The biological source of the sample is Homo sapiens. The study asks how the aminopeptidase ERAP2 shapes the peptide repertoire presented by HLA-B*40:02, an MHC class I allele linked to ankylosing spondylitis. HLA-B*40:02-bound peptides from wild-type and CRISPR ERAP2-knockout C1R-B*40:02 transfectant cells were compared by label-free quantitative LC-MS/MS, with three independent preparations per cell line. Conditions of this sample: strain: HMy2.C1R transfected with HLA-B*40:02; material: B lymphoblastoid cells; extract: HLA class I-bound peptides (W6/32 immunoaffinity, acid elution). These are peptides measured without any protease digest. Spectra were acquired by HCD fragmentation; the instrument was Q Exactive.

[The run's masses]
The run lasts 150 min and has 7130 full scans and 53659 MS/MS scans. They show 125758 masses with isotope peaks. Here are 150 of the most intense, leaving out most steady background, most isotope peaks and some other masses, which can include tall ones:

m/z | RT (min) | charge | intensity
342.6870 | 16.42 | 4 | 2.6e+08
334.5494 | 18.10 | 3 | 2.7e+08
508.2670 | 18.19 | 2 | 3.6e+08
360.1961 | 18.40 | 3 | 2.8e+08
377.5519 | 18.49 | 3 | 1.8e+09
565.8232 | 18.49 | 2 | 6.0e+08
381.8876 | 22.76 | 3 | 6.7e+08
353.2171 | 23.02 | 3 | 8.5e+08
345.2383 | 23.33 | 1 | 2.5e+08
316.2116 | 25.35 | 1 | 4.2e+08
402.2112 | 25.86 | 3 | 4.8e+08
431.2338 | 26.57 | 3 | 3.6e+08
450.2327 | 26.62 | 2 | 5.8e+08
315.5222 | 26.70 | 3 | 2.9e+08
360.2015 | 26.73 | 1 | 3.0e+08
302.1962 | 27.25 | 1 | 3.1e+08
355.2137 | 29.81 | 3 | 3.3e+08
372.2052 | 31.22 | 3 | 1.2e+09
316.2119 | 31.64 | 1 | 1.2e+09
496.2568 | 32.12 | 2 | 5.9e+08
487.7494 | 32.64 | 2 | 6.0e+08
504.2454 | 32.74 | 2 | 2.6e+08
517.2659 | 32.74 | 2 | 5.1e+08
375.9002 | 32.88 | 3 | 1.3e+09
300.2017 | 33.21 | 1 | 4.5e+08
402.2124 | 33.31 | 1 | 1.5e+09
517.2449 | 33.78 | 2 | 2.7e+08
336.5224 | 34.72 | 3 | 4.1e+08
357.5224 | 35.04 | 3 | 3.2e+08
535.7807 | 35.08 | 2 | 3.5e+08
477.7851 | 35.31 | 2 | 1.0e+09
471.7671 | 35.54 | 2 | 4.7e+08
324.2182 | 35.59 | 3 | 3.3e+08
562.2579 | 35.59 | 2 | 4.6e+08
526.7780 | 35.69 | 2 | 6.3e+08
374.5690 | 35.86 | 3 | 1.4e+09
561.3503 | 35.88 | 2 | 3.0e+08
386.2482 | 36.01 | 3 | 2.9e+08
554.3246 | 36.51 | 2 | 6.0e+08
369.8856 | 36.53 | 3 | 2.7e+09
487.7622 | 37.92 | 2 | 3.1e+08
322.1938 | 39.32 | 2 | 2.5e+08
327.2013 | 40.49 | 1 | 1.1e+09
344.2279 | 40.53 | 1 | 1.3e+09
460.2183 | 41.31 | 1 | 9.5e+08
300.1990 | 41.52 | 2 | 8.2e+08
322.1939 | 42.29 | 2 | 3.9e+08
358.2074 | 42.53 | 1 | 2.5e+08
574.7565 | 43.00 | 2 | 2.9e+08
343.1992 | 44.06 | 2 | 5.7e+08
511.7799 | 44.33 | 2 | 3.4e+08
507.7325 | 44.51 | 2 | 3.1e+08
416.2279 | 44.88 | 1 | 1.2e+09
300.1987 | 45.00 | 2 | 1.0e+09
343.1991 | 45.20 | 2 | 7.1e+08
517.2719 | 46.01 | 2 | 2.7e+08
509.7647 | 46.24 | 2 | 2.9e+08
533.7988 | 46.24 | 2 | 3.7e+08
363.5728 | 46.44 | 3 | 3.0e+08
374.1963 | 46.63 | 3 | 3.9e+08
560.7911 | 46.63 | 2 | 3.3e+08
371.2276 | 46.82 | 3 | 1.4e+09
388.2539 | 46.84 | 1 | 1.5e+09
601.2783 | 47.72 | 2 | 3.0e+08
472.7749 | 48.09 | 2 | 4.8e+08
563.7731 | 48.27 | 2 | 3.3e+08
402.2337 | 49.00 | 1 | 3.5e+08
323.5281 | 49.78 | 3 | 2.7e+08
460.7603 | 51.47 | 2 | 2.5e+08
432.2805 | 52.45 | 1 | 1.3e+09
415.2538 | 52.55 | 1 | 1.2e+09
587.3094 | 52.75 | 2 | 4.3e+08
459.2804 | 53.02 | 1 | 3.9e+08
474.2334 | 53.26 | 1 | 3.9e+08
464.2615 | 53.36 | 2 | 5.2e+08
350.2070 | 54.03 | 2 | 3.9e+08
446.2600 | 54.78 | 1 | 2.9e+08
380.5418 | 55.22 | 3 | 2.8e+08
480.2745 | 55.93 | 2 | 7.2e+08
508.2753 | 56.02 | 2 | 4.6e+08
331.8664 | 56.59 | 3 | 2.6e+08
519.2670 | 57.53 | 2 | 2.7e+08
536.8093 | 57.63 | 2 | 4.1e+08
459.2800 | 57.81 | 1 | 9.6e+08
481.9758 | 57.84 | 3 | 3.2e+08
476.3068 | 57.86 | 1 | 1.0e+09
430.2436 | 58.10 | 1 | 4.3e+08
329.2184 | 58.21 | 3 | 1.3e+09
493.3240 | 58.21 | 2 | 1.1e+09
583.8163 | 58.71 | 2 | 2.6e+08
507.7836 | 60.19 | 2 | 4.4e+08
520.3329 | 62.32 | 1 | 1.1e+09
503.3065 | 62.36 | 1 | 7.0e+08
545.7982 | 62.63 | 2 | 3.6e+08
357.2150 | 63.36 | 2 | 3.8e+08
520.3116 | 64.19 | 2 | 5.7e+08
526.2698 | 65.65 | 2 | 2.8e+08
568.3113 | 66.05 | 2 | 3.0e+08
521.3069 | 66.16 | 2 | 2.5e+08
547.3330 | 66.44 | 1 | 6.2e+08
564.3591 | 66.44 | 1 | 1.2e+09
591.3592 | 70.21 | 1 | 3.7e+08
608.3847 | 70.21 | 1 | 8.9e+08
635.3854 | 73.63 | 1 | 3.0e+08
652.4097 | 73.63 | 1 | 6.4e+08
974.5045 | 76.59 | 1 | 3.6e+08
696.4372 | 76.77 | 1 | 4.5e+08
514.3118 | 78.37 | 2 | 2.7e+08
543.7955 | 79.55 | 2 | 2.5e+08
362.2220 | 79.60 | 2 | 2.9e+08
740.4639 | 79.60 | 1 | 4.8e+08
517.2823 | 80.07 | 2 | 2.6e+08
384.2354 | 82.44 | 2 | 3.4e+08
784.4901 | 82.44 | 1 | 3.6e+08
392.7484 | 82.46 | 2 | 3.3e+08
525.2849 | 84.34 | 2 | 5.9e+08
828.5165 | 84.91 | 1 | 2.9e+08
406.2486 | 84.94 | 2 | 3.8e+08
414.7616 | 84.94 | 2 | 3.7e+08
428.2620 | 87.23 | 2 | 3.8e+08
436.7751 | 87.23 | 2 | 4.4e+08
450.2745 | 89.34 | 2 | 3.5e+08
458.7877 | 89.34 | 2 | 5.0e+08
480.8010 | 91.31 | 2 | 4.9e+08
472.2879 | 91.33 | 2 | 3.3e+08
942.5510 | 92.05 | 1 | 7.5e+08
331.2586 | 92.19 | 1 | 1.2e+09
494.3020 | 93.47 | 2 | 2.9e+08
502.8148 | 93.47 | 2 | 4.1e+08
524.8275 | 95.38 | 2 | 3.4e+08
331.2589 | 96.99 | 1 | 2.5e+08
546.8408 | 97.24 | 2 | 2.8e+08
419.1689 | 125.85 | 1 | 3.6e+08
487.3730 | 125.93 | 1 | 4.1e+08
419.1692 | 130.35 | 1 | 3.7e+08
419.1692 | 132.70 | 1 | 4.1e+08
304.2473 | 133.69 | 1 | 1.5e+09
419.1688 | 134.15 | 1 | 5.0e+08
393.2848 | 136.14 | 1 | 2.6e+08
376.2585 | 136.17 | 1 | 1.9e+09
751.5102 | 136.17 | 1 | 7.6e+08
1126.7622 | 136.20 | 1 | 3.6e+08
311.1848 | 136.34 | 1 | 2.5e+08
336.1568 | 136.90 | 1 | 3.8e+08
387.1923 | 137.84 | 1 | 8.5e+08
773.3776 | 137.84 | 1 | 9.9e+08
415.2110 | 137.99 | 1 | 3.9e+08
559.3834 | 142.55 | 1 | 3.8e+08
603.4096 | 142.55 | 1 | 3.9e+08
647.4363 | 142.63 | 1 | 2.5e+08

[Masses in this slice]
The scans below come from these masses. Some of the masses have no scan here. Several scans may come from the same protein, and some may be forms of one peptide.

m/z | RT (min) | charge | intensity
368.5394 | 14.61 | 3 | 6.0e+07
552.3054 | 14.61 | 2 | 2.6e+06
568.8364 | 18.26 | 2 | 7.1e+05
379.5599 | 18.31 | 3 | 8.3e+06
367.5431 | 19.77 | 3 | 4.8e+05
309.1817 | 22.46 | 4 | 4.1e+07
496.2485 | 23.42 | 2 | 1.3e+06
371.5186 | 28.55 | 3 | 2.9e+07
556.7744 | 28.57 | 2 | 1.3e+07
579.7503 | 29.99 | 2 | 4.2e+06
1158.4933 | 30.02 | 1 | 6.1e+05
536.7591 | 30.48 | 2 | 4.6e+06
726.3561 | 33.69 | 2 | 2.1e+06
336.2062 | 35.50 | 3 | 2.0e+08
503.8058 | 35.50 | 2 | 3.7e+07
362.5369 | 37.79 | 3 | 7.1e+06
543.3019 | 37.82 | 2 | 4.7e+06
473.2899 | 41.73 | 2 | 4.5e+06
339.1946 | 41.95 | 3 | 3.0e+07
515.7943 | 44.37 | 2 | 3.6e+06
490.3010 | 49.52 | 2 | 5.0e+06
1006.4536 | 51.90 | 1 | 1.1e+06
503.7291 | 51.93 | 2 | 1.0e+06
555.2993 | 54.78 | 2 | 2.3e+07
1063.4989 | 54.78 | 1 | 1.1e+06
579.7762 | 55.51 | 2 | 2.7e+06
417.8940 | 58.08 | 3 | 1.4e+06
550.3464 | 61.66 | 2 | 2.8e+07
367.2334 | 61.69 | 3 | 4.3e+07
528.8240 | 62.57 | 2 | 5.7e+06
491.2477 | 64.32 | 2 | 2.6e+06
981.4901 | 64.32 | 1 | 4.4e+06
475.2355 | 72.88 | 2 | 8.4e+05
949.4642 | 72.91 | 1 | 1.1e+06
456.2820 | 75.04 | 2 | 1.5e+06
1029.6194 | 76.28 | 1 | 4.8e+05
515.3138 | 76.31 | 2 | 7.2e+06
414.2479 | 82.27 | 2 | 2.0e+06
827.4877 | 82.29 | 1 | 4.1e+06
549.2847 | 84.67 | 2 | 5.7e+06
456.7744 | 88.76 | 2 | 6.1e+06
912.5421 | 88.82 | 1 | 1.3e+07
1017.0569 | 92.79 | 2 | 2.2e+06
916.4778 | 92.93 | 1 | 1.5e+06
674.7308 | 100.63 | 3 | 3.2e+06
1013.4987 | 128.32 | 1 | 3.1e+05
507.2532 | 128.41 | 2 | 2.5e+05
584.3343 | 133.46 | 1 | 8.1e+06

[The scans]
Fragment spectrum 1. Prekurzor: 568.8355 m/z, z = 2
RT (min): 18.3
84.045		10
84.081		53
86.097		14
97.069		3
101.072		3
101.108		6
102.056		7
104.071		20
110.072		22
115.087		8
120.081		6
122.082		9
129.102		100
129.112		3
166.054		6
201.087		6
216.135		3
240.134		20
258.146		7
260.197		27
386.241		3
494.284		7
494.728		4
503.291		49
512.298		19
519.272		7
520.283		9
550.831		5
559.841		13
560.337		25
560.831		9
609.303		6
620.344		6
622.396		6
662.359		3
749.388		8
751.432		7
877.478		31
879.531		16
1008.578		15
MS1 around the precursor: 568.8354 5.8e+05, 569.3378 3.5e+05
Potential peptides:
1) KEKEFSKKL (confidence 99%)
From: ATR-interacting protein (ATRIP, Q8WXE1)
Fragment assignments:
immonium E-H2O 84.045
immonium K-NH3 84.081
immonium L/I 86.097
a1 101.108
immonium E 102.056
immonium F 120.081
int SK 216.135
b2-H2O 240.134
b2 258.146
y2 260.197
b3 386.241
b8-H2O^2+ 494.284
b8^2+ 503.291
prec-H2O^2+ 559.841
y5 622.396
b5 662.359
b6 749.388
y6 751.432
b7 877.478
y7 879.531
y8 1008.578

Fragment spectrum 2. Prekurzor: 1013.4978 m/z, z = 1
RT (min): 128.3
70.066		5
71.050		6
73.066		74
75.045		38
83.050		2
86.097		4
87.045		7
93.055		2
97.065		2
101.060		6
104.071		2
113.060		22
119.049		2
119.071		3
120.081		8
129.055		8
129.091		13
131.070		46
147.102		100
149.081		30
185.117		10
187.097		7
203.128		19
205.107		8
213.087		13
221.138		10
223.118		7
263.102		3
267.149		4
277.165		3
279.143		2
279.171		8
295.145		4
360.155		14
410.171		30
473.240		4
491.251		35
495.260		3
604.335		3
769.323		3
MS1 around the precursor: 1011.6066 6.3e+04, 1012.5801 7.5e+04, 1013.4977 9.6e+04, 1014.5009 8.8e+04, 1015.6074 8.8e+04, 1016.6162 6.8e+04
Potential peptides:
1) FFDLPDFL (confidence 98%)
From: FGGY carbohydrate kinase domain-containing protein (FGGY, Q96C11)
Fragment assignments:
immonium P 70.066
immonium L/I 86.097
immonium F 120.081
a2 267.149
y2 279.171
b2 295.145
b3 410.171
y4-H2O 473.240
y4 491.251
y5 604.335

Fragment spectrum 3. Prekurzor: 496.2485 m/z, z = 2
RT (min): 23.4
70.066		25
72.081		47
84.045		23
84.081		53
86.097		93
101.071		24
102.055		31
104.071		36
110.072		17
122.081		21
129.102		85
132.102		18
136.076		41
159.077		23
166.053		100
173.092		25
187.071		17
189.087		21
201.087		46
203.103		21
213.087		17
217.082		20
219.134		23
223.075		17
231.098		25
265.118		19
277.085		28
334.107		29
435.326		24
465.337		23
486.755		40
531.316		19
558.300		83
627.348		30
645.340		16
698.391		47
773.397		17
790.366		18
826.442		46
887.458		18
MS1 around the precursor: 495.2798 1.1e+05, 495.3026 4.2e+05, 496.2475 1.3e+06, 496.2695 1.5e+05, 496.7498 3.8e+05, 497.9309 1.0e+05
Potential peptides:
1) LEREVAQM[Oxidation] (confidence 90%)
From: UPF0449 protein C19orf25 (C19orf25, Q9UFG5)
Fragment assignments:
immonium V 72.081
immonium E-H2O 84.045
immonium L/I 86.097
immonium Q 101.071
immonium E 102.055
y1 166.053
y2-NH3 277.085
b5 627.348
b6 698.391
b7 826.442

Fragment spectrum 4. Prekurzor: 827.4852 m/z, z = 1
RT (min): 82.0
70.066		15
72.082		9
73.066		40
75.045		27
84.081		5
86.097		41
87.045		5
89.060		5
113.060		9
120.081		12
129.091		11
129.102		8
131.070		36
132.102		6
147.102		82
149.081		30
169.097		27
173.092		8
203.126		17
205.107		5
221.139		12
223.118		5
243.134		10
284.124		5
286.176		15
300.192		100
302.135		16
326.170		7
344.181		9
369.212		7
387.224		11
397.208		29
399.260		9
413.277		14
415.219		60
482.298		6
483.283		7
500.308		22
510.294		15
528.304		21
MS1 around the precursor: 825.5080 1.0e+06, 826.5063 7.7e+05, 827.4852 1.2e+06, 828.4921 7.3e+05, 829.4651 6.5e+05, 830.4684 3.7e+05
Potential peptides:
1) IETALPAL (confidence 99%)
From: Mediator of RNA polymerase II transcription subunit 14 (MED14, O60244)
Fragment assignments:
immonium P 70.066
immonium L/I 86.097
y1 132.102
int PA 169.097
int TA 173.092
b2 243.134
int ETA-H2O 284.124
int TAL 286.176
y3 300.192
int ETA 302.135
b3 344.181
a4 387.224
b4-H2O 397.208
y4 413.277
b4 415.219
a5 500.308
b5-H2O 510.294
b5 528.304

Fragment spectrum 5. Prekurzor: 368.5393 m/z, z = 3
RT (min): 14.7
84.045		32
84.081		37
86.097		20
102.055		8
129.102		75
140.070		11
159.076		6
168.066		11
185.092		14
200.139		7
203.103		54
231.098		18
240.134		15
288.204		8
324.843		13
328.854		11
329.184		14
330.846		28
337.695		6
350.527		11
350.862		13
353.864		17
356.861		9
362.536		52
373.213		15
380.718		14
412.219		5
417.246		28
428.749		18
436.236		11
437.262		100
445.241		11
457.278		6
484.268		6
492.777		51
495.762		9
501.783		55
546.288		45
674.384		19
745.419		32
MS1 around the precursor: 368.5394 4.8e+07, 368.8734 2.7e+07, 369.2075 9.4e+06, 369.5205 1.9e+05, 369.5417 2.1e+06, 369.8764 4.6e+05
Potential peptides:
1) TEKAKEERL (confidence 99%)
From: Inner centromere protein (INCENP, Q9NQS7)
Fragment assignments:
immonium E-H2O 84.045
immonium K-NH3 84.081
immonium L/I 86.097
immonium E 102.055
int KA 200.139
a2 203.103
b2 231.098
y2 288.204
y5-NH3^2+ 329.184
y5^2+ 337.695
prec-H2O^3+ 362.536
y6^2+ 373.213
b4-H2O 412.219
y3 417.246
y7-NH3^2+ 428.749
y7^2+ 437.262
int EKAK 457.278
y8-H2O^2+ 492.777
y8^2+ 501.783
y4 546.288
y5 674.384
y6 745.419

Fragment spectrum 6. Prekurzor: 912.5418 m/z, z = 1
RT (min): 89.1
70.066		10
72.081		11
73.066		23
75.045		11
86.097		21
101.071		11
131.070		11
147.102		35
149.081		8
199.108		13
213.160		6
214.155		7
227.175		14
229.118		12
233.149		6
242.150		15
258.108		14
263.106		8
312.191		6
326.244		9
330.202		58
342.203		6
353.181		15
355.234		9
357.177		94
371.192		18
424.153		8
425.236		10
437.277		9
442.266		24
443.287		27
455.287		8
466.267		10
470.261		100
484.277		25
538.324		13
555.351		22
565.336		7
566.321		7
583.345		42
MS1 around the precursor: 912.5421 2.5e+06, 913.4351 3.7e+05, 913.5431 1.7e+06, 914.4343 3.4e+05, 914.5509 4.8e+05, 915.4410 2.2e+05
Potential peptides:
1) VEQILPTL (confidence 90%)
2) IQDIILPT (confidence 5%)
More than one peptide fits the precursor and some of the fragments.
From: Importin subunit alpha-1 (KPNA2, P52292)
Fragment assignments (top candidate):
immonium P 70.066
immonium V 72.081
immonium L/I 86.097
immonium Q 101.071
int PT 199.108
int QI-CO 214.155
int IL 227.175
b2 229.118
y2 233.149
int QI 242.150
int EQ 258.108
y3-H2O 312.191
y3 330.202
int EQI-H2O 353.181
int QIL 355.234
b3 357.177
int EQI 371.192
a4 442.266
y4 443.287
b4 470.261
int EQIL 484.277
a5 555.351
b5-H2O 565.336
b5-NH3 566.321
b5 583.345

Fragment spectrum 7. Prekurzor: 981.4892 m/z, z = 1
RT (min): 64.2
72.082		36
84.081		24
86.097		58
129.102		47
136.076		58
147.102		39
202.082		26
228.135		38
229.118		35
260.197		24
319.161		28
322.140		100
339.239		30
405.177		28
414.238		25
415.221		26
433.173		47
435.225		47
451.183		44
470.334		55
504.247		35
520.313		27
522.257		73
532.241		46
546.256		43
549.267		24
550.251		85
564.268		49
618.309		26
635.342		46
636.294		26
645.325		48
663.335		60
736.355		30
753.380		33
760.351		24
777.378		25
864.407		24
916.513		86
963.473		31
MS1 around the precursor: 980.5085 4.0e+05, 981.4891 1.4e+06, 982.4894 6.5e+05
Potential peptides:
1) VETGYLNSV (confidence 99%)
From: Protein transport protein Sec24A (SEC24A, O95486)
Fragment assignments:
immonium V 72.082
immonium L/I 86.097
immonium Y 136.076
int NS 202.082
int LN 228.135
b2 229.118
y3 319.161
int TGY 322.140
y4-H2O 414.238
y4-NH3 415.221
int TGYL 435.225
int ETGY 451.183
a5 522.257
b5-H2O 532.241
b5 550.251
a6 635.342
b6-H2O 645.325
b6 663.335
y7-NH3 736.355
y7 753.380
b7-NH3 760.351
b7 777.378
b8 864.407
prec-H2O 963.473

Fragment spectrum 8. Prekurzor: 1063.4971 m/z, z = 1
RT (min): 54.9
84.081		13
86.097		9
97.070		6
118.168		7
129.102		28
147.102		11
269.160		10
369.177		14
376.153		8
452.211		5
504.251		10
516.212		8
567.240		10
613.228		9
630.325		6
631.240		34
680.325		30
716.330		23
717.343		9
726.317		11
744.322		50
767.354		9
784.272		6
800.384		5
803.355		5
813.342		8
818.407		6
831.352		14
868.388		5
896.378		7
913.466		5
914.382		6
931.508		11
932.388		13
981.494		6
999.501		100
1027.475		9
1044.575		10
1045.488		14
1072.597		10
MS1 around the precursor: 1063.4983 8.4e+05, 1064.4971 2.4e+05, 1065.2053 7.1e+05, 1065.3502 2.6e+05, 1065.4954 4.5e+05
Potential peptides:
1) [Gln->pyro-Glu]-QEKM[Oxidation]DISTL (confidence 99%)
From: SH3 and PX domain-containing protein 2A (SH3PXD2A, Q5TCZ1)
Fragment assignments:
immonium K-NH3 84.081
immonium L/I 86.097
b3 369.177
int M[Oxidation]DI 376.153
b4-CH4SO 452.211
int KM[Oxidation]DI 504.251
b4 516.212
b5-CH4SO 567.240
b5-H2O 613.228
b5 631.240
b6-CH4SO 680.325
a6 716.330
b6-H2O 726.317
b6 744.322
b7-CH4SO 767.354
a7 803.355
b7-H2O 813.342
b7 831.352
prec-CH4SO 999.501
prec-H2O 1045.488

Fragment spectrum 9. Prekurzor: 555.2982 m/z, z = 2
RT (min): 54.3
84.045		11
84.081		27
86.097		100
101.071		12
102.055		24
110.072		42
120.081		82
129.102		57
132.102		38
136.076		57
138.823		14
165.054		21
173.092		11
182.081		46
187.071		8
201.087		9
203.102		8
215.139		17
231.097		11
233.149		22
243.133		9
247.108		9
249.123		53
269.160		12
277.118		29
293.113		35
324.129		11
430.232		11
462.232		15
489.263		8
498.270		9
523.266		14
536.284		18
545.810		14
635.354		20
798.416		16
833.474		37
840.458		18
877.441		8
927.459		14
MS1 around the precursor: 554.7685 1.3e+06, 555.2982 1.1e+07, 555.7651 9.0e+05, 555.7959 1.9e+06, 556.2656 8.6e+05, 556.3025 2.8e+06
Potential peptides:
1) FESKLGSQTL (confidence 90%)
From: GTPase IMAP family member 2 (GIMAP2, Q9UG22)
Fragment assignments:
immonium E-H2O 84.045
immonium K-NH3 84.081
immonium L/I 86.097
immonium Q 101.071
immonium E 102.055
immonium F 120.081
y1 132.102
y2-H2O 215.139
y2 233.149
a2 249.123
b2 277.118
y4-H2O 430.232
y8 833.474
b8 877.441

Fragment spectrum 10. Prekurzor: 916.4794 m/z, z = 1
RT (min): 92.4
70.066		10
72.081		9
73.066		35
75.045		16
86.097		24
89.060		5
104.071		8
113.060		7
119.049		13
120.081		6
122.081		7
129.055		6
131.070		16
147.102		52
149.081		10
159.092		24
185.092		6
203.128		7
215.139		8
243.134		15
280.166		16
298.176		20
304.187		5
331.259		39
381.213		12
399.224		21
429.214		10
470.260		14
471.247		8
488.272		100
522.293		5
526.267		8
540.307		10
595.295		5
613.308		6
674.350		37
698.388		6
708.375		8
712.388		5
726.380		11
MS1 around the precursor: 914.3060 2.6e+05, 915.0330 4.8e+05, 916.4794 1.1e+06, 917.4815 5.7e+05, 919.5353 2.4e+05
Potential peptides:
1) LEWPSLTA (confidence 99%)
From: Histone-binding protein RBBP4 (RBBP4, Q09028)
Fragment assignments:
immonium P 70.066
immonium L/I 86.097
immonium W 159.092
int PS 185.092
a2 215.139
b2 243.134
int PSL-H2O 280.166
int PSL 298.176
y3 304.187
int PSLT 399.224
b3 429.214
y5-H2O 470.260
y5 488.272
b4 526.267
y6 674.350
a6 698.388
b6-H2O 708.375
b6 726.380

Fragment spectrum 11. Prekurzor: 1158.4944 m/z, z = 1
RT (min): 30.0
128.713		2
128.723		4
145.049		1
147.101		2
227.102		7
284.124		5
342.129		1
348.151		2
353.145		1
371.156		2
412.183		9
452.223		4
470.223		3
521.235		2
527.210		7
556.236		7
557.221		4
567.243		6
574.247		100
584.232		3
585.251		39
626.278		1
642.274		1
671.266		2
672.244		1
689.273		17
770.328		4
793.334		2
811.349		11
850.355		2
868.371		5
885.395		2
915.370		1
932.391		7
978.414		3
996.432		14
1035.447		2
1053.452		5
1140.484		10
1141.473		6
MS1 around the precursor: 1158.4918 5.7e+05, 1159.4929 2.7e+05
Potential peptides:
1) PEGSVDPEGQGS (confidence 99%)
From: Histone-binding protein RBBP4 (RBBP4, Q09028)
Fragment assignments:
b2 227.102
b3 284.124
int DPE 342.129
y4 348.151
b4 371.156
int PEGQ 412.183
b5 470.223
y6-H2O 556.236
y6-NH3 557.221
b6-H2O 567.243
y6 574.247
b6 585.251
y7-H2O 671.266
y7-NH3 672.244
y7 689.273
y8-H2O 770.328
b8-H2O 793.334
b8 811.349
b9-H2O 850.355
b9 868.371
y10-NH3 915.370
y10 932.391
b10-H2O 978.414
b10 996.432
b11-H2O 1035.447
b11 1053.452
prec-H2O 1140.484
prec-NH3 1141.473

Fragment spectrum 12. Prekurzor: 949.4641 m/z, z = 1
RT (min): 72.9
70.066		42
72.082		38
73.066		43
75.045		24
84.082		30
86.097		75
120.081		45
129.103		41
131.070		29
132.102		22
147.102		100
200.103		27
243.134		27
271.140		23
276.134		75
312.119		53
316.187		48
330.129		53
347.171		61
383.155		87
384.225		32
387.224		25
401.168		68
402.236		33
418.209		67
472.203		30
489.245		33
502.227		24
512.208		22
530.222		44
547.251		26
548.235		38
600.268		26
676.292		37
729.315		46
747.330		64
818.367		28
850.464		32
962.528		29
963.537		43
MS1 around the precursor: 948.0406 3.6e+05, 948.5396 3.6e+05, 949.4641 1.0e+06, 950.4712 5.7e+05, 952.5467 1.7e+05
Potential peptides:
1) EEAAFQAAL (confidence 99%)
From: E3 ubiquitin-protein ligase RNF166 (RNF166, Q96A37)
Fragment assignments:
immonium L/I 86.097
immonium F 120.081
y1 132.102
int QAA 271.140
b3 330.129
int AFQ 347.171
b4-H2O 383.155
y4-H2O 384.225
b4 401.168
y4 402.236
int AAFQ 418.209
b5-H2O 530.222
b5 548.235
b6 676.292
b7-H2O 729.315
b7 747.330
b8 818.367

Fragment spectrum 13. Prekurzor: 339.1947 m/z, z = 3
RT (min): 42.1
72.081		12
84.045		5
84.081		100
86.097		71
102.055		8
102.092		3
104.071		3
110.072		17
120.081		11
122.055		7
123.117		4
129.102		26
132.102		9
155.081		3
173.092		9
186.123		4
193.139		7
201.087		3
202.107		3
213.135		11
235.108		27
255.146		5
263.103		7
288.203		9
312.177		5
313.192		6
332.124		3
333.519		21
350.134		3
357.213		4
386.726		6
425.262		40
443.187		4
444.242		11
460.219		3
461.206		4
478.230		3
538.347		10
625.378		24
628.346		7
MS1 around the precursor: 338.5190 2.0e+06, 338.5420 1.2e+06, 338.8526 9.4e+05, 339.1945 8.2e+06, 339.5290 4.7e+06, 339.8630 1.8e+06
Potential peptides:
1) KDFSIHRL (confidence 99%)
From: Histone-binding protein RBBP4 (RBBP4, Q09028)
Fragment assignments:
immonium K-NH3 84.081
immonium L/I 86.097
immonium H 110.072
immonium F 120.081
y1 132.102
y3^2+ 213.135
int FS 235.108
int DF 263.103
y2 288.203
y5^2+ 313.192
int DFS-H2O 332.124
prec-NH3^3+ 333.519
int DFS 350.134
y6^2+ 386.726
y3 425.262
y7^2+ 444.242
b4-H2O 460.219
b4-NH3 461.206
b4 478.230
y4 538.347
y5 625.378

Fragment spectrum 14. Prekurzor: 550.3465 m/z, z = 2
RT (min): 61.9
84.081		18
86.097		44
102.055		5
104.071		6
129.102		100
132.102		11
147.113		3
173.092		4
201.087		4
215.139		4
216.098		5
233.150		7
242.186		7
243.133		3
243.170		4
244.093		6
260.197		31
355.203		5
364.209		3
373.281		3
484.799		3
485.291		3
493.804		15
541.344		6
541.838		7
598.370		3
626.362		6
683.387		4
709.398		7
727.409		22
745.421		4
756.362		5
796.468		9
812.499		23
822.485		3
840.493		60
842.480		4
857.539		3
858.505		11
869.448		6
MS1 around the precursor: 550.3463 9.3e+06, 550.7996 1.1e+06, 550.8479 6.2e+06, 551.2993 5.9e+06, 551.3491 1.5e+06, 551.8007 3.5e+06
Potential peptides:
1) LERNITIKL (confidence 99%)
From: Eukaryotic translation initiation factor 2 subunit 3 (EIF2S3, P41091) (or a close relative)
Fragment assignments:
immonium K-NH3 84.081
immonium L/I 86.097
immonium E 102.055
y1 132.102
a2 215.139
y2-H2O 242.186
b2 243.133
y2-NH3 243.170
y2 260.197
b6-H2O^2+ 355.203
b6^2+ 364.209
y3 373.281
b8^2+ 484.799
y8-NH3^2+ 485.291
y8^2+ 493.804
prec-H2O^2+ 541.344
prec-NH3^2+ 541.838
a5 598.370
b5 626.362
b6-H2O 709.398
b6 727.409
a7 812.499
b7-H2O 822.485
b7 840.493

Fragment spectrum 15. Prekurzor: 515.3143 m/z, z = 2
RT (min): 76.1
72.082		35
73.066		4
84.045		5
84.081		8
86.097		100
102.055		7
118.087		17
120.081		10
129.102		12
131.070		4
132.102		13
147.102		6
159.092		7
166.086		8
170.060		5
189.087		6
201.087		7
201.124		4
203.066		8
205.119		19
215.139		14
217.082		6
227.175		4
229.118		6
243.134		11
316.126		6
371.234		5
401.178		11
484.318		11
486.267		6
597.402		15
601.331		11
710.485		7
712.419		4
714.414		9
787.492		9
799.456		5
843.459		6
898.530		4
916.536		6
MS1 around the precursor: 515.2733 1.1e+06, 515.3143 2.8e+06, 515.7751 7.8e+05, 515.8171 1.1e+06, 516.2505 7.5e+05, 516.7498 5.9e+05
Potential peptides:
1) IEKLLIDSV (confidence 99%)
From: Mediator of RNA polymerase II transcription subunit 14 (MED14, O60244)
Fragment assignments:
immonium V 72.082
immonium E-H2O 84.045
immonium K-NH3 84.081
immonium L/I 86.097
immonium E 102.055
y1 118.087
int ID-CO 201.124
int DS 203.066
y2 205.119
a2 215.139
int LL 227.175
int ID 229.118
b2 243.134
b3 371.234
b4 484.318
b5 597.402
b6 710.485
y7 787.492
y8-H2O 898.530
y8 916.536

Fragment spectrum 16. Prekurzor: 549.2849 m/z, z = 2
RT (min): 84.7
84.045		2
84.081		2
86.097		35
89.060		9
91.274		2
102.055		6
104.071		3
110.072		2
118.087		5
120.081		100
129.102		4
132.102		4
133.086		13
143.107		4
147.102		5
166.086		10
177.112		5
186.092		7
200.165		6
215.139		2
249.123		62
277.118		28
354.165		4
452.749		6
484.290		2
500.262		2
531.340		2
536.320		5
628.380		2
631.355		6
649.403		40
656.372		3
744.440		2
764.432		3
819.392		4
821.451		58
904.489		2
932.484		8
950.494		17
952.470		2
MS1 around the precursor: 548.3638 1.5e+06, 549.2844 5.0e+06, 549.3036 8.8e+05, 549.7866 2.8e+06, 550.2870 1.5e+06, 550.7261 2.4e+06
Potential peptides:
1) FEGDIRTIF (confidence 99%)
From: Probable ATP-dependent RNA helicase DDX41 (DDX41, Q9UJV9)
Fragment assignments:
immonium E-H2O 84.045
immonium L/I 86.097
immonium E 102.055
immonium F 120.081
y1 166.086
int TI 215.139
a2 249.123
b2 277.118
y4 536.320
y5 649.403
y6 764.432
b7 819.392
y7 821.451
a8 904.489
b8 932.484
y8 950.494

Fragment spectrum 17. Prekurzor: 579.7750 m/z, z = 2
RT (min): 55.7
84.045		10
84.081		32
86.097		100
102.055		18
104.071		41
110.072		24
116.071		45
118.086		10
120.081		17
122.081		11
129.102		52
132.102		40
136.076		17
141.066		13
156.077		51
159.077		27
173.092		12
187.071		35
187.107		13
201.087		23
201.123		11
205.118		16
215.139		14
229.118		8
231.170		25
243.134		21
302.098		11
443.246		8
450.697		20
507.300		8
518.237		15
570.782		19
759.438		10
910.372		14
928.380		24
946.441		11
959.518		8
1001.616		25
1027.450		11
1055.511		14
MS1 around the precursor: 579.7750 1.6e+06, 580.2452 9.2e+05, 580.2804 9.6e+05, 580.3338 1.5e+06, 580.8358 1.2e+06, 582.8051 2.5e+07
Potential peptides:
1) GEDAM[Oxidation]GHTIVL (confidence 90%)
From: GTPase IMAP family member 2 (GIMAP2, Q9UG22)
Fragment assignments:
immonium E-H2O 84.045
immonium L/I 86.097
immonium E 102.055
immonium H 110.072
y1 132.102
a2 159.077
b2 187.071
y2 231.170
b3 302.098
b9-H2O 910.372
b9 928.380
b10 1027.450

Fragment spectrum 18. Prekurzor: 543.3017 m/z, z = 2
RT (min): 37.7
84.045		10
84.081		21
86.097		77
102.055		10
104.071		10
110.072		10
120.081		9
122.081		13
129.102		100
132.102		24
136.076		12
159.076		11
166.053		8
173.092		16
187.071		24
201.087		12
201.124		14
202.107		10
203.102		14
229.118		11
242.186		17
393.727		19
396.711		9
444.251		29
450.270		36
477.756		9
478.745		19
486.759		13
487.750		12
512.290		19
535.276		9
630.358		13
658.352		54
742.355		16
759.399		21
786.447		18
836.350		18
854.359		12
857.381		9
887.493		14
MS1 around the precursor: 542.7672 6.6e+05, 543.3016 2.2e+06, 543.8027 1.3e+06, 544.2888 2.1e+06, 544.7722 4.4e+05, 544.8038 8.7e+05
Potential peptides:
1) GELKDPSRAI (confidence 90%)
From: Solute carrier family 12 member 9 (SLC12A9, Q9BXP2)
Fragment assignments:
immonium E-H2O 84.045
immonium K-NH3 84.081
immonium L/I 86.097
immonium E 102.055
y1 132.102
a2 159.076
b2 187.071
y7^2+ 393.727
y8^2+ 450.270
b9^2+ 477.756
y6 658.352
y7 786.447

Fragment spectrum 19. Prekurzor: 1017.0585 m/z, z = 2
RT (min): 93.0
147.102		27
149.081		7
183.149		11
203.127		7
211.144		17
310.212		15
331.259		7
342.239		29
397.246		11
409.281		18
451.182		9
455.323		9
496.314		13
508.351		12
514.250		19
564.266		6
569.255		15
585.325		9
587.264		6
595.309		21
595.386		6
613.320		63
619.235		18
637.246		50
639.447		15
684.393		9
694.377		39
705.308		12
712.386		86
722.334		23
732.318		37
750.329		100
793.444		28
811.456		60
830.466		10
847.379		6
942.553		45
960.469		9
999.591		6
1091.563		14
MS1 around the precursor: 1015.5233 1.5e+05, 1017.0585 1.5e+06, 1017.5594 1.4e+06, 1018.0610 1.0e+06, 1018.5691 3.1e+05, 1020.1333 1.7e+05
Potential peptides: unidentified

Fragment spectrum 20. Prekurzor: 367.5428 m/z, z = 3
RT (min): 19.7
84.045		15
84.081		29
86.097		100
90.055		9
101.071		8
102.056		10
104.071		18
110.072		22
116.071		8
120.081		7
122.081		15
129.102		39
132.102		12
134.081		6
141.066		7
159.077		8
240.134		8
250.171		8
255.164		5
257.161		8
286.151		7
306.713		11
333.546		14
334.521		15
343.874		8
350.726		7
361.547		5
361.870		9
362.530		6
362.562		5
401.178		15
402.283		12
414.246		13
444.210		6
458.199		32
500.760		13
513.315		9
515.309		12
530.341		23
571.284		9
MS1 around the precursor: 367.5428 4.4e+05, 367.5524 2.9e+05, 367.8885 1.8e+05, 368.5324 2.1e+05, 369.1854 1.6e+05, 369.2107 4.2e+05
Potential peptides:
1) REDGIQKRV (confidence 99%)
From: AH receptor-interacting protein (AIP, O00170)
Fragment assignments:
immonium E-H2O 84.045
immonium K-NH3 84.081
immonium L/I 86.097
immonium Q 101.071
immonium E 102.056
y2-NH3 257.161
b2 286.151
y6^2+ 350.726
prec-NH3^3+ 361.870
b3 401.178
y3 402.283
b4 458.199
y4-NH3 513.315
y4 530.341
b5 571.284

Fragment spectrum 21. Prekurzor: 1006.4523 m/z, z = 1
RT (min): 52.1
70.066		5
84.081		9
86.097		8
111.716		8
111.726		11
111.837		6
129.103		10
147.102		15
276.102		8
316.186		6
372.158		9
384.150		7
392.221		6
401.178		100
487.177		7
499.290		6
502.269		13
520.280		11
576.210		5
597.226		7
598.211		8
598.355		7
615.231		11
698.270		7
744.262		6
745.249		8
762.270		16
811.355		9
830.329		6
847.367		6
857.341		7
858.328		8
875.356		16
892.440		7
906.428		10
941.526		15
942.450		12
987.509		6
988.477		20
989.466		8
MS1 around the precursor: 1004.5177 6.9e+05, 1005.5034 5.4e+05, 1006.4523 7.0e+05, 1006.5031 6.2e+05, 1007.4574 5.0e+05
Potential peptides:
1) GEDGQQM[Oxidation]IL (confidence 99%)
From: Rotatin (RTTN, Q86VV8)
Fragment assignments:
immonium L/I 86.097
y3 392.221
b5 487.177
y4-H2O 502.269
y4 520.280
b6-H2O 597.226
b6-NH3 598.211
b6 615.231
b7-CH4SO 698.270
b7-H2O 744.262
b7-NH3 745.249
b7 762.270
b8-CH4SO 811.355
b8-H2O 857.341
b8-NH3 858.328
b8 875.356
prec-CH4SO 942.450

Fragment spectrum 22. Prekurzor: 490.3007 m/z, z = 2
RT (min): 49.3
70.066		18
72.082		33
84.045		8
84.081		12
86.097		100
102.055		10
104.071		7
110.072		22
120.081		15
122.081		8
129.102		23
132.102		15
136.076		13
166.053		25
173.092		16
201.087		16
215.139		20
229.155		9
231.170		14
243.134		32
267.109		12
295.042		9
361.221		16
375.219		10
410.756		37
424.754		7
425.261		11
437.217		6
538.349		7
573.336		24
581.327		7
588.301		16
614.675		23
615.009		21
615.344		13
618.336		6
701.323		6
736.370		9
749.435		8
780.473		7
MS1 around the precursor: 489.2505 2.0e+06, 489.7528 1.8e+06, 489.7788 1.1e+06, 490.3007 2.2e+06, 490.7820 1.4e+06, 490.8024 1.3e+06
Potential peptides:
1) HEAVKAIVL (confidence 99%)
From: Probable phospholipid-transporting ATPase IIB (ATP9B, O43861)
Fragment assignments:
immonium V 72.082
immonium E-H2O 84.045
immonium K-NH3 84.081
immonium L/I 86.097
immonium E 102.055
immonium H 110.072
y1 132.102
y2 231.170
b2 267.109
b7^2+ 375.219
b8^2+ 424.754
b4 437.217
b6-H2O 618.336
b7 749.435

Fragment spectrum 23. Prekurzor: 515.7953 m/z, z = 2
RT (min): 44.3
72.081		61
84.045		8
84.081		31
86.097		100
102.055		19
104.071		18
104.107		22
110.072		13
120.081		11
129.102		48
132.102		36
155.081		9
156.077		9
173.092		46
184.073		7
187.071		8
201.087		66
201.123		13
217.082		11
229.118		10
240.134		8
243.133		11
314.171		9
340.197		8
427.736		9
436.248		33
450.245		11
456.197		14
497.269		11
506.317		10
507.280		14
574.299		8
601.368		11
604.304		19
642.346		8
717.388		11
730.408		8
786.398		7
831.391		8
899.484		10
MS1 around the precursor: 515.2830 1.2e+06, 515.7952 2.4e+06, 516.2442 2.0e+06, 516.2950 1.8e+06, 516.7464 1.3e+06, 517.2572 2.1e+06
Potential peptides:
1) KEDGVIKEL (confidence 80%)
2) something else (confidence 20%)
From: Rotatin (RTTN, Q86VV8), if the peptide is right
Fragment assignments:
immonium V 72.081
immonium E-H2O 84.045
immonium K-NH3 84.081
immonium L/I 86.097
immonium E 102.055
y1 132.102
b2-H2O 240.134
y2-H2O 243.133
b8^2+ 450.245
prec-NH3^2+ 507.280
b6 642.346
b8 899.484

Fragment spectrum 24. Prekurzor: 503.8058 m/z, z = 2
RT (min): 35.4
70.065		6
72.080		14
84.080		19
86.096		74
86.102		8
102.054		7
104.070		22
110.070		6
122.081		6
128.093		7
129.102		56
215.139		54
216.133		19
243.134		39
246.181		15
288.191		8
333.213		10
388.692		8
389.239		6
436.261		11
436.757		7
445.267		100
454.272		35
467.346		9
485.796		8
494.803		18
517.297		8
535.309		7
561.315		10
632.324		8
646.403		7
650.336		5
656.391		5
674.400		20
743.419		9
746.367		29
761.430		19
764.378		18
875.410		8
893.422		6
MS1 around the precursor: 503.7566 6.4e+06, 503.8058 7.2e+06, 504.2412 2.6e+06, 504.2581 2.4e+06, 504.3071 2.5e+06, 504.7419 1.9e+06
Potential peptides:
1) REFKLSKV (confidence 99%)
From: Transferrin receptor protein 1 (TFRC, P02786)
Fragment assignments:
immonium V 72.080
immonium K-NH3 84.080
immonium L/I 86.096
immonium E 102.054
y4-NH3^2+ 215.139
int SK 216.133
y2 246.181
y3 333.213
b7-H2O^2+ 436.261
b7-NH3^2+ 436.757
b7^2+ 445.267
prec-H2O^2+ 494.803
b4 561.315
a5 646.403
b5-H2O 656.391
b5 674.400
b6-H2O 743.419
b6 761.430

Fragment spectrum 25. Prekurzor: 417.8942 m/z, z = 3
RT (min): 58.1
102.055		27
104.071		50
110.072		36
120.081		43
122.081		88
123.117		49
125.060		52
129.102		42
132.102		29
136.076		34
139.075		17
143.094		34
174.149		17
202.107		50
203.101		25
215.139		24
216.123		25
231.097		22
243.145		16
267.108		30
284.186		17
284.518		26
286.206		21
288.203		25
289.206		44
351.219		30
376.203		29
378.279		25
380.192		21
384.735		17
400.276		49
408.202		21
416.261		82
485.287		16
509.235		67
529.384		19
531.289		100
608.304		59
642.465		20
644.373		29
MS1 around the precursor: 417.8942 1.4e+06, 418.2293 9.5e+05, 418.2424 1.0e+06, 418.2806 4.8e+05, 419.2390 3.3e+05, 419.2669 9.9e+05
Potential peptides:
1) HEIEVIDQRL (confidence 99%)
From: YEATS domain-containing protein 2 (YEATS2, Q9ULM3)
Fragment assignments:
immonium E 102.055
immonium H 110.072
y1 132.102
b2 267.108
y2 288.203
b3 380.192
y3 416.261
b4 509.235
y4 531.289
b5 608.304
y5 644.373

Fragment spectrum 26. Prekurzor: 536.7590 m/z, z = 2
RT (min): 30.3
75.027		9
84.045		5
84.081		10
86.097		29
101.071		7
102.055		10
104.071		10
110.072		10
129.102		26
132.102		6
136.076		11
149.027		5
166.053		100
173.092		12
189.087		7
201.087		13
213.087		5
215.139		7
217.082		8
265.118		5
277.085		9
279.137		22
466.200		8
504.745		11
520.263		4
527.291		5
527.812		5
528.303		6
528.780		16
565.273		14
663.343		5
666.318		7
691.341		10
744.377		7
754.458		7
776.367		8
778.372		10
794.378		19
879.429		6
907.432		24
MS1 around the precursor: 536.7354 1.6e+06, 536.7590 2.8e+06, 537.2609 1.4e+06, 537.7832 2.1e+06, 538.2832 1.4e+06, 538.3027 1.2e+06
Potential peptides:
1) AEQHVTQLM[Oxidation] (confidence 99%)
From: Inner centromere protein (INCENP, Q9NQS7)
Fragment assignments:
immonium E-H2O 84.045
immonium L/I 86.097
immonium Q 101.071
immonium E 102.055
immonium H 110.072
y1 166.053
a2 173.092
b2 201.087
y2-CH4SO 215.139
y2 279.137
b4 466.200
b5 565.273
b6 666.318
y6 744.377
b7-H2O 776.367
b7 794.378

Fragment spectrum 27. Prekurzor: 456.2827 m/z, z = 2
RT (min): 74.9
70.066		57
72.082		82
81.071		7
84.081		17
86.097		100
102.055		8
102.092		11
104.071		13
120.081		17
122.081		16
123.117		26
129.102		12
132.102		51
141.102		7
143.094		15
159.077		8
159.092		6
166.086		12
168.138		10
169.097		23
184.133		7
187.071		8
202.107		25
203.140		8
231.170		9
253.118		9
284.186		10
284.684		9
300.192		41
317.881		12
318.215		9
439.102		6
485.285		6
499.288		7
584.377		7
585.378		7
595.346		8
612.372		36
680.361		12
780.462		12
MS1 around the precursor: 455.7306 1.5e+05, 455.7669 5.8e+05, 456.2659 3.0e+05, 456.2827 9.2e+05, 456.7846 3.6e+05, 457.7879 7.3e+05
Potential peptides:
1) KELQIPAL (confidence 95%)
From: Shugoshin 2 (SGO2, Q562F6)
Fragment assignments:
immonium P 70.066
immonium K-NH3 84.081
immonium L/I 86.097
immonium E 102.055
y1 132.102
int PA-CO 141.102
int PA 169.097
y2 203.140
y3 300.192
b4 499.288
a5 584.377
b5-NH3 595.346
b5 612.372
b7 780.462

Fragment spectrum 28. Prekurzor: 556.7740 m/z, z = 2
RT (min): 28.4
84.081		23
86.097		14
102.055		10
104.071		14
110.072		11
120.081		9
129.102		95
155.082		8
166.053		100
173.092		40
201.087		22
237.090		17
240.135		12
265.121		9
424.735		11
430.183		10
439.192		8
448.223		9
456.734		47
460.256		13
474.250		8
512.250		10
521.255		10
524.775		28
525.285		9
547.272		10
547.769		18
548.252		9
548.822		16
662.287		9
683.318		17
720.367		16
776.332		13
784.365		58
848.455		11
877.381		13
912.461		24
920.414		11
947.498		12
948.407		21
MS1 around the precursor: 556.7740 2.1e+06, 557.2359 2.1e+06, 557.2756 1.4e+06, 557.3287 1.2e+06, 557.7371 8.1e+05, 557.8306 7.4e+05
Potential peptides:
1) AEKTDRFVM[Oxidation] (confidence 99%)
From: Transferrin receptor protein 1 (TFRC, P02786)
Fragment assignments:
immonium K-NH3 84.081
immonium E 102.055
immonium F 120.081
y1 166.053
a2 173.092
b2 201.087
y2 265.121
y7-CH4SO^2+ 424.735
y7-NH3^2+ 448.223
y7^2+ 456.734
b8^2+ 474.250
y8-H2O^2+ 512.250
y8^2+ 521.255
prec-CH4SO^2+ 524.775
prec-H2O^2+ 547.769
y5 683.318
y6-CH4SO 720.367
y6 784.365
y7 912.461
b8 947.498

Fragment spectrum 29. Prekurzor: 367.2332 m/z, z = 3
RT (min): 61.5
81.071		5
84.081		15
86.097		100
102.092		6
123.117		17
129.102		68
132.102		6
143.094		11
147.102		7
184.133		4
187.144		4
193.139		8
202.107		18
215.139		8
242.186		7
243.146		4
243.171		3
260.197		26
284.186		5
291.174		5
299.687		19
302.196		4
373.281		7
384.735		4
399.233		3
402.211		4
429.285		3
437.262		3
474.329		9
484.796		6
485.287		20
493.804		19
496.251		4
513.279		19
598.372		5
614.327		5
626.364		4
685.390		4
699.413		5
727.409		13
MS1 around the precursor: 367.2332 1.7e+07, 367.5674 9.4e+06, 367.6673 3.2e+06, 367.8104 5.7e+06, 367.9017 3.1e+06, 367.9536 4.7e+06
Same neutral mass as scan 14, at another charge and at about the same time. Shared peaks include scan 14's b5, b6, b8^2+, y1, y2, y3 and y8^2+.
Potential peptides:
1) LERNITIKL (confidence 99%)
From: Eukaryotic translation initiation factor 2 subunit 3 (EIF2S3, P41091) (or a close relative)
Fragment assignments:
immonium K-NH3 84.081
immonium L/I 86.097
y1 132.102
y3^2+ 187.144
a2 215.139
y2-H2O 242.186
y2-NH3 243.171
y2 260.197
y3 373.281
b3 399.233
y7^2+ 429.285
y4 474.329
b8^2+ 484.796
y8-NH3^2+ 485.287
y8^2+ 493.804
b4-NH3 496.251
b4 513.279
a5 598.372
b5 626.364
a6 699.413
b6 727.409

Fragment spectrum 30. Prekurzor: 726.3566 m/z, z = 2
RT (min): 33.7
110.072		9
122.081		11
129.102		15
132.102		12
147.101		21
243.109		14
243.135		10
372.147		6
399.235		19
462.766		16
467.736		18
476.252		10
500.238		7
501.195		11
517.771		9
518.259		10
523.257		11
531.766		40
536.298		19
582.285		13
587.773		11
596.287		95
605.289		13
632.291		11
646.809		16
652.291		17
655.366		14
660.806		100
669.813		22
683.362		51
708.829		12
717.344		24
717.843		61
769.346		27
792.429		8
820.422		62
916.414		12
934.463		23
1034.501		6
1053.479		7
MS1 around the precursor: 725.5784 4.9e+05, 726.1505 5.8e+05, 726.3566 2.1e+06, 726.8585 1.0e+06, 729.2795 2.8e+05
Potential peptides: not identified

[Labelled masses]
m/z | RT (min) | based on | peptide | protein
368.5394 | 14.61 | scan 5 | TEKAKEERL | INCENP
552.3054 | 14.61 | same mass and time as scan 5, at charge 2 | TEKAKEERL | INCENP
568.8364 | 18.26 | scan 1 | KEKEFSKKL | ATRIP
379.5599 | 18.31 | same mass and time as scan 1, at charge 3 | KEKEFSKKL | ATRIP
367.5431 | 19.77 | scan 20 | REDGIQKRV | AIP
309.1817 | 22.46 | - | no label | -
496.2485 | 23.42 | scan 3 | LEREVAQM[Oxidation] | C19orf25
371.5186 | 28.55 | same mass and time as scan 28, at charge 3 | AEKTDRFVM[Oxidation] | TFRC
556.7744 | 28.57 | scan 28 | AEKTDRFVM[Oxidation] | TFRC
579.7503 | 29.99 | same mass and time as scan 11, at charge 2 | PEGSVDPEGQGS | RBBP4
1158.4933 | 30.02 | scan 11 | PEGSVDPEGQGS | RBBP4
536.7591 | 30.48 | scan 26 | AEQHVTQLM[Oxidation] | INCENP
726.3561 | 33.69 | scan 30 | no label | -
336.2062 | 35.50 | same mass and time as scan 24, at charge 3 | REFKLSKV | TFRC
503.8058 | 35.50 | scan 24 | REFKLSKV | TFRC
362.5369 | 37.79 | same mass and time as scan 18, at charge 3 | GELKDPSRAI | SLC12A9
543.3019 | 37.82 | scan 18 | GELKDPSRAI | SLC12A9
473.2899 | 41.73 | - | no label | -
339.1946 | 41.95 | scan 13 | KDFSIHRL | RBBP4
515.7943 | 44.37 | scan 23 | KEDGVIKEL (uncertain) | RTTN, if the peptide is right
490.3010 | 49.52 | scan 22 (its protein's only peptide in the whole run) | HEAVKAIVL | ATP9B (rests on one peptide)
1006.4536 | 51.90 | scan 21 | GEDGQQM[Oxidation]IL | RTTN
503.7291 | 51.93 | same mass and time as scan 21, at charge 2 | GEDGQQM[Oxidation]IL | RTTN
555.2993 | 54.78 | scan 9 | FESKLGSQTL | GIMAP2
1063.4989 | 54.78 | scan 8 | [Gln->pyro-Glu]-QEKM[Oxidation]DISTL | SH3PXD2A
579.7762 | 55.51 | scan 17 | GEDAM[Oxidation]GHTIVL | GIMAP2
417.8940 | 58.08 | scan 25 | HEIEVIDQRL | YEATS2
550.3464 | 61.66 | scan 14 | LERNITIKL | EIF2S3 (or a close relative)
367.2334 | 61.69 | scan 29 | LERNITIKL | EIF2S3 (or a close relative)
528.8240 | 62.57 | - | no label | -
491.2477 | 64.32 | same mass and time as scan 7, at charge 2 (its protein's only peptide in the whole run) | VETGYLNSV | SEC24A (rests on one peptide)
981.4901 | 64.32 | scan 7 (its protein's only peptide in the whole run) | VETGYLNSV | SEC24A (rests on one peptide)
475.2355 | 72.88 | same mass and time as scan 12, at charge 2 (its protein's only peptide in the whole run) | EEAAFQAAL | RNF166 (rests on one peptide)
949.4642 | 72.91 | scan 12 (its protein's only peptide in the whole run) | EEAAFQAAL | RNF166 (rests on one peptide)
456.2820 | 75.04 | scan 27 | KELQIPAL | SGO2
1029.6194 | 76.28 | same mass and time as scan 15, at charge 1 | IEKLLIDSV | MED14
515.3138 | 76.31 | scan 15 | IEKLLIDSV | MED14
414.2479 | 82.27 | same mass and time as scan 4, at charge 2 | IETALPAL | MED14
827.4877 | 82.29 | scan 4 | IETALPAL | MED14
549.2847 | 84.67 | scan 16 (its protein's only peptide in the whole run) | FEGDIRTIF | DDX41 (rests on one peptide)
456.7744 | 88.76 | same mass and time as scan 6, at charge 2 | VEQILPTL | KPNA2
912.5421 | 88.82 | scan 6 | VEQILPTL | KPNA2
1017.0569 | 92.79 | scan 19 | no label | -
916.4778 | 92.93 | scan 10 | LEWPSLTA | RBBP4
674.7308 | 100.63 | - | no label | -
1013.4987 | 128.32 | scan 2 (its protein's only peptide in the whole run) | FFDLPDFL | FGGY (rests on one peptide)
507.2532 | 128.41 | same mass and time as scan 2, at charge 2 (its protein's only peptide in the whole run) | FFDLPDFL | FGGY (rests on one peptide)
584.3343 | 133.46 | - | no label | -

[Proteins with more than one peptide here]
- Scans 4 and 15: 2 peptides of Mediator of RNA polymerase II transcription subunit 14 (MED14, O60244). These scans cover residues 397-405 and 431-438 of its 1454 residues.
- Scans 5 and 26: 2 peptides of Inner centromere protein (INCENP, Q9NQS7). These scans cover residues 179-187 and 610-618 of its 918 residues.
- Scans 9 and 17: 2 peptides of GTPase IMAP family member 2 (GIMAP2, Q9UG22). These scans cover residues 48-57 and 134-144 of its 337 residues.
- Scans 10, 11 and 13: 3 peptides of Histone-binding protein RBBP4 (RBBP4, Q09028). These scans cover residues 40-47, 59-66 and 414-425 of its 425 residues.
- Scans 24 and 28: 2 peptides of Transferrin receptor protein 1 (TFRC, P02786). These scans cover residues 174-181 and 663-671 of its 760 residues.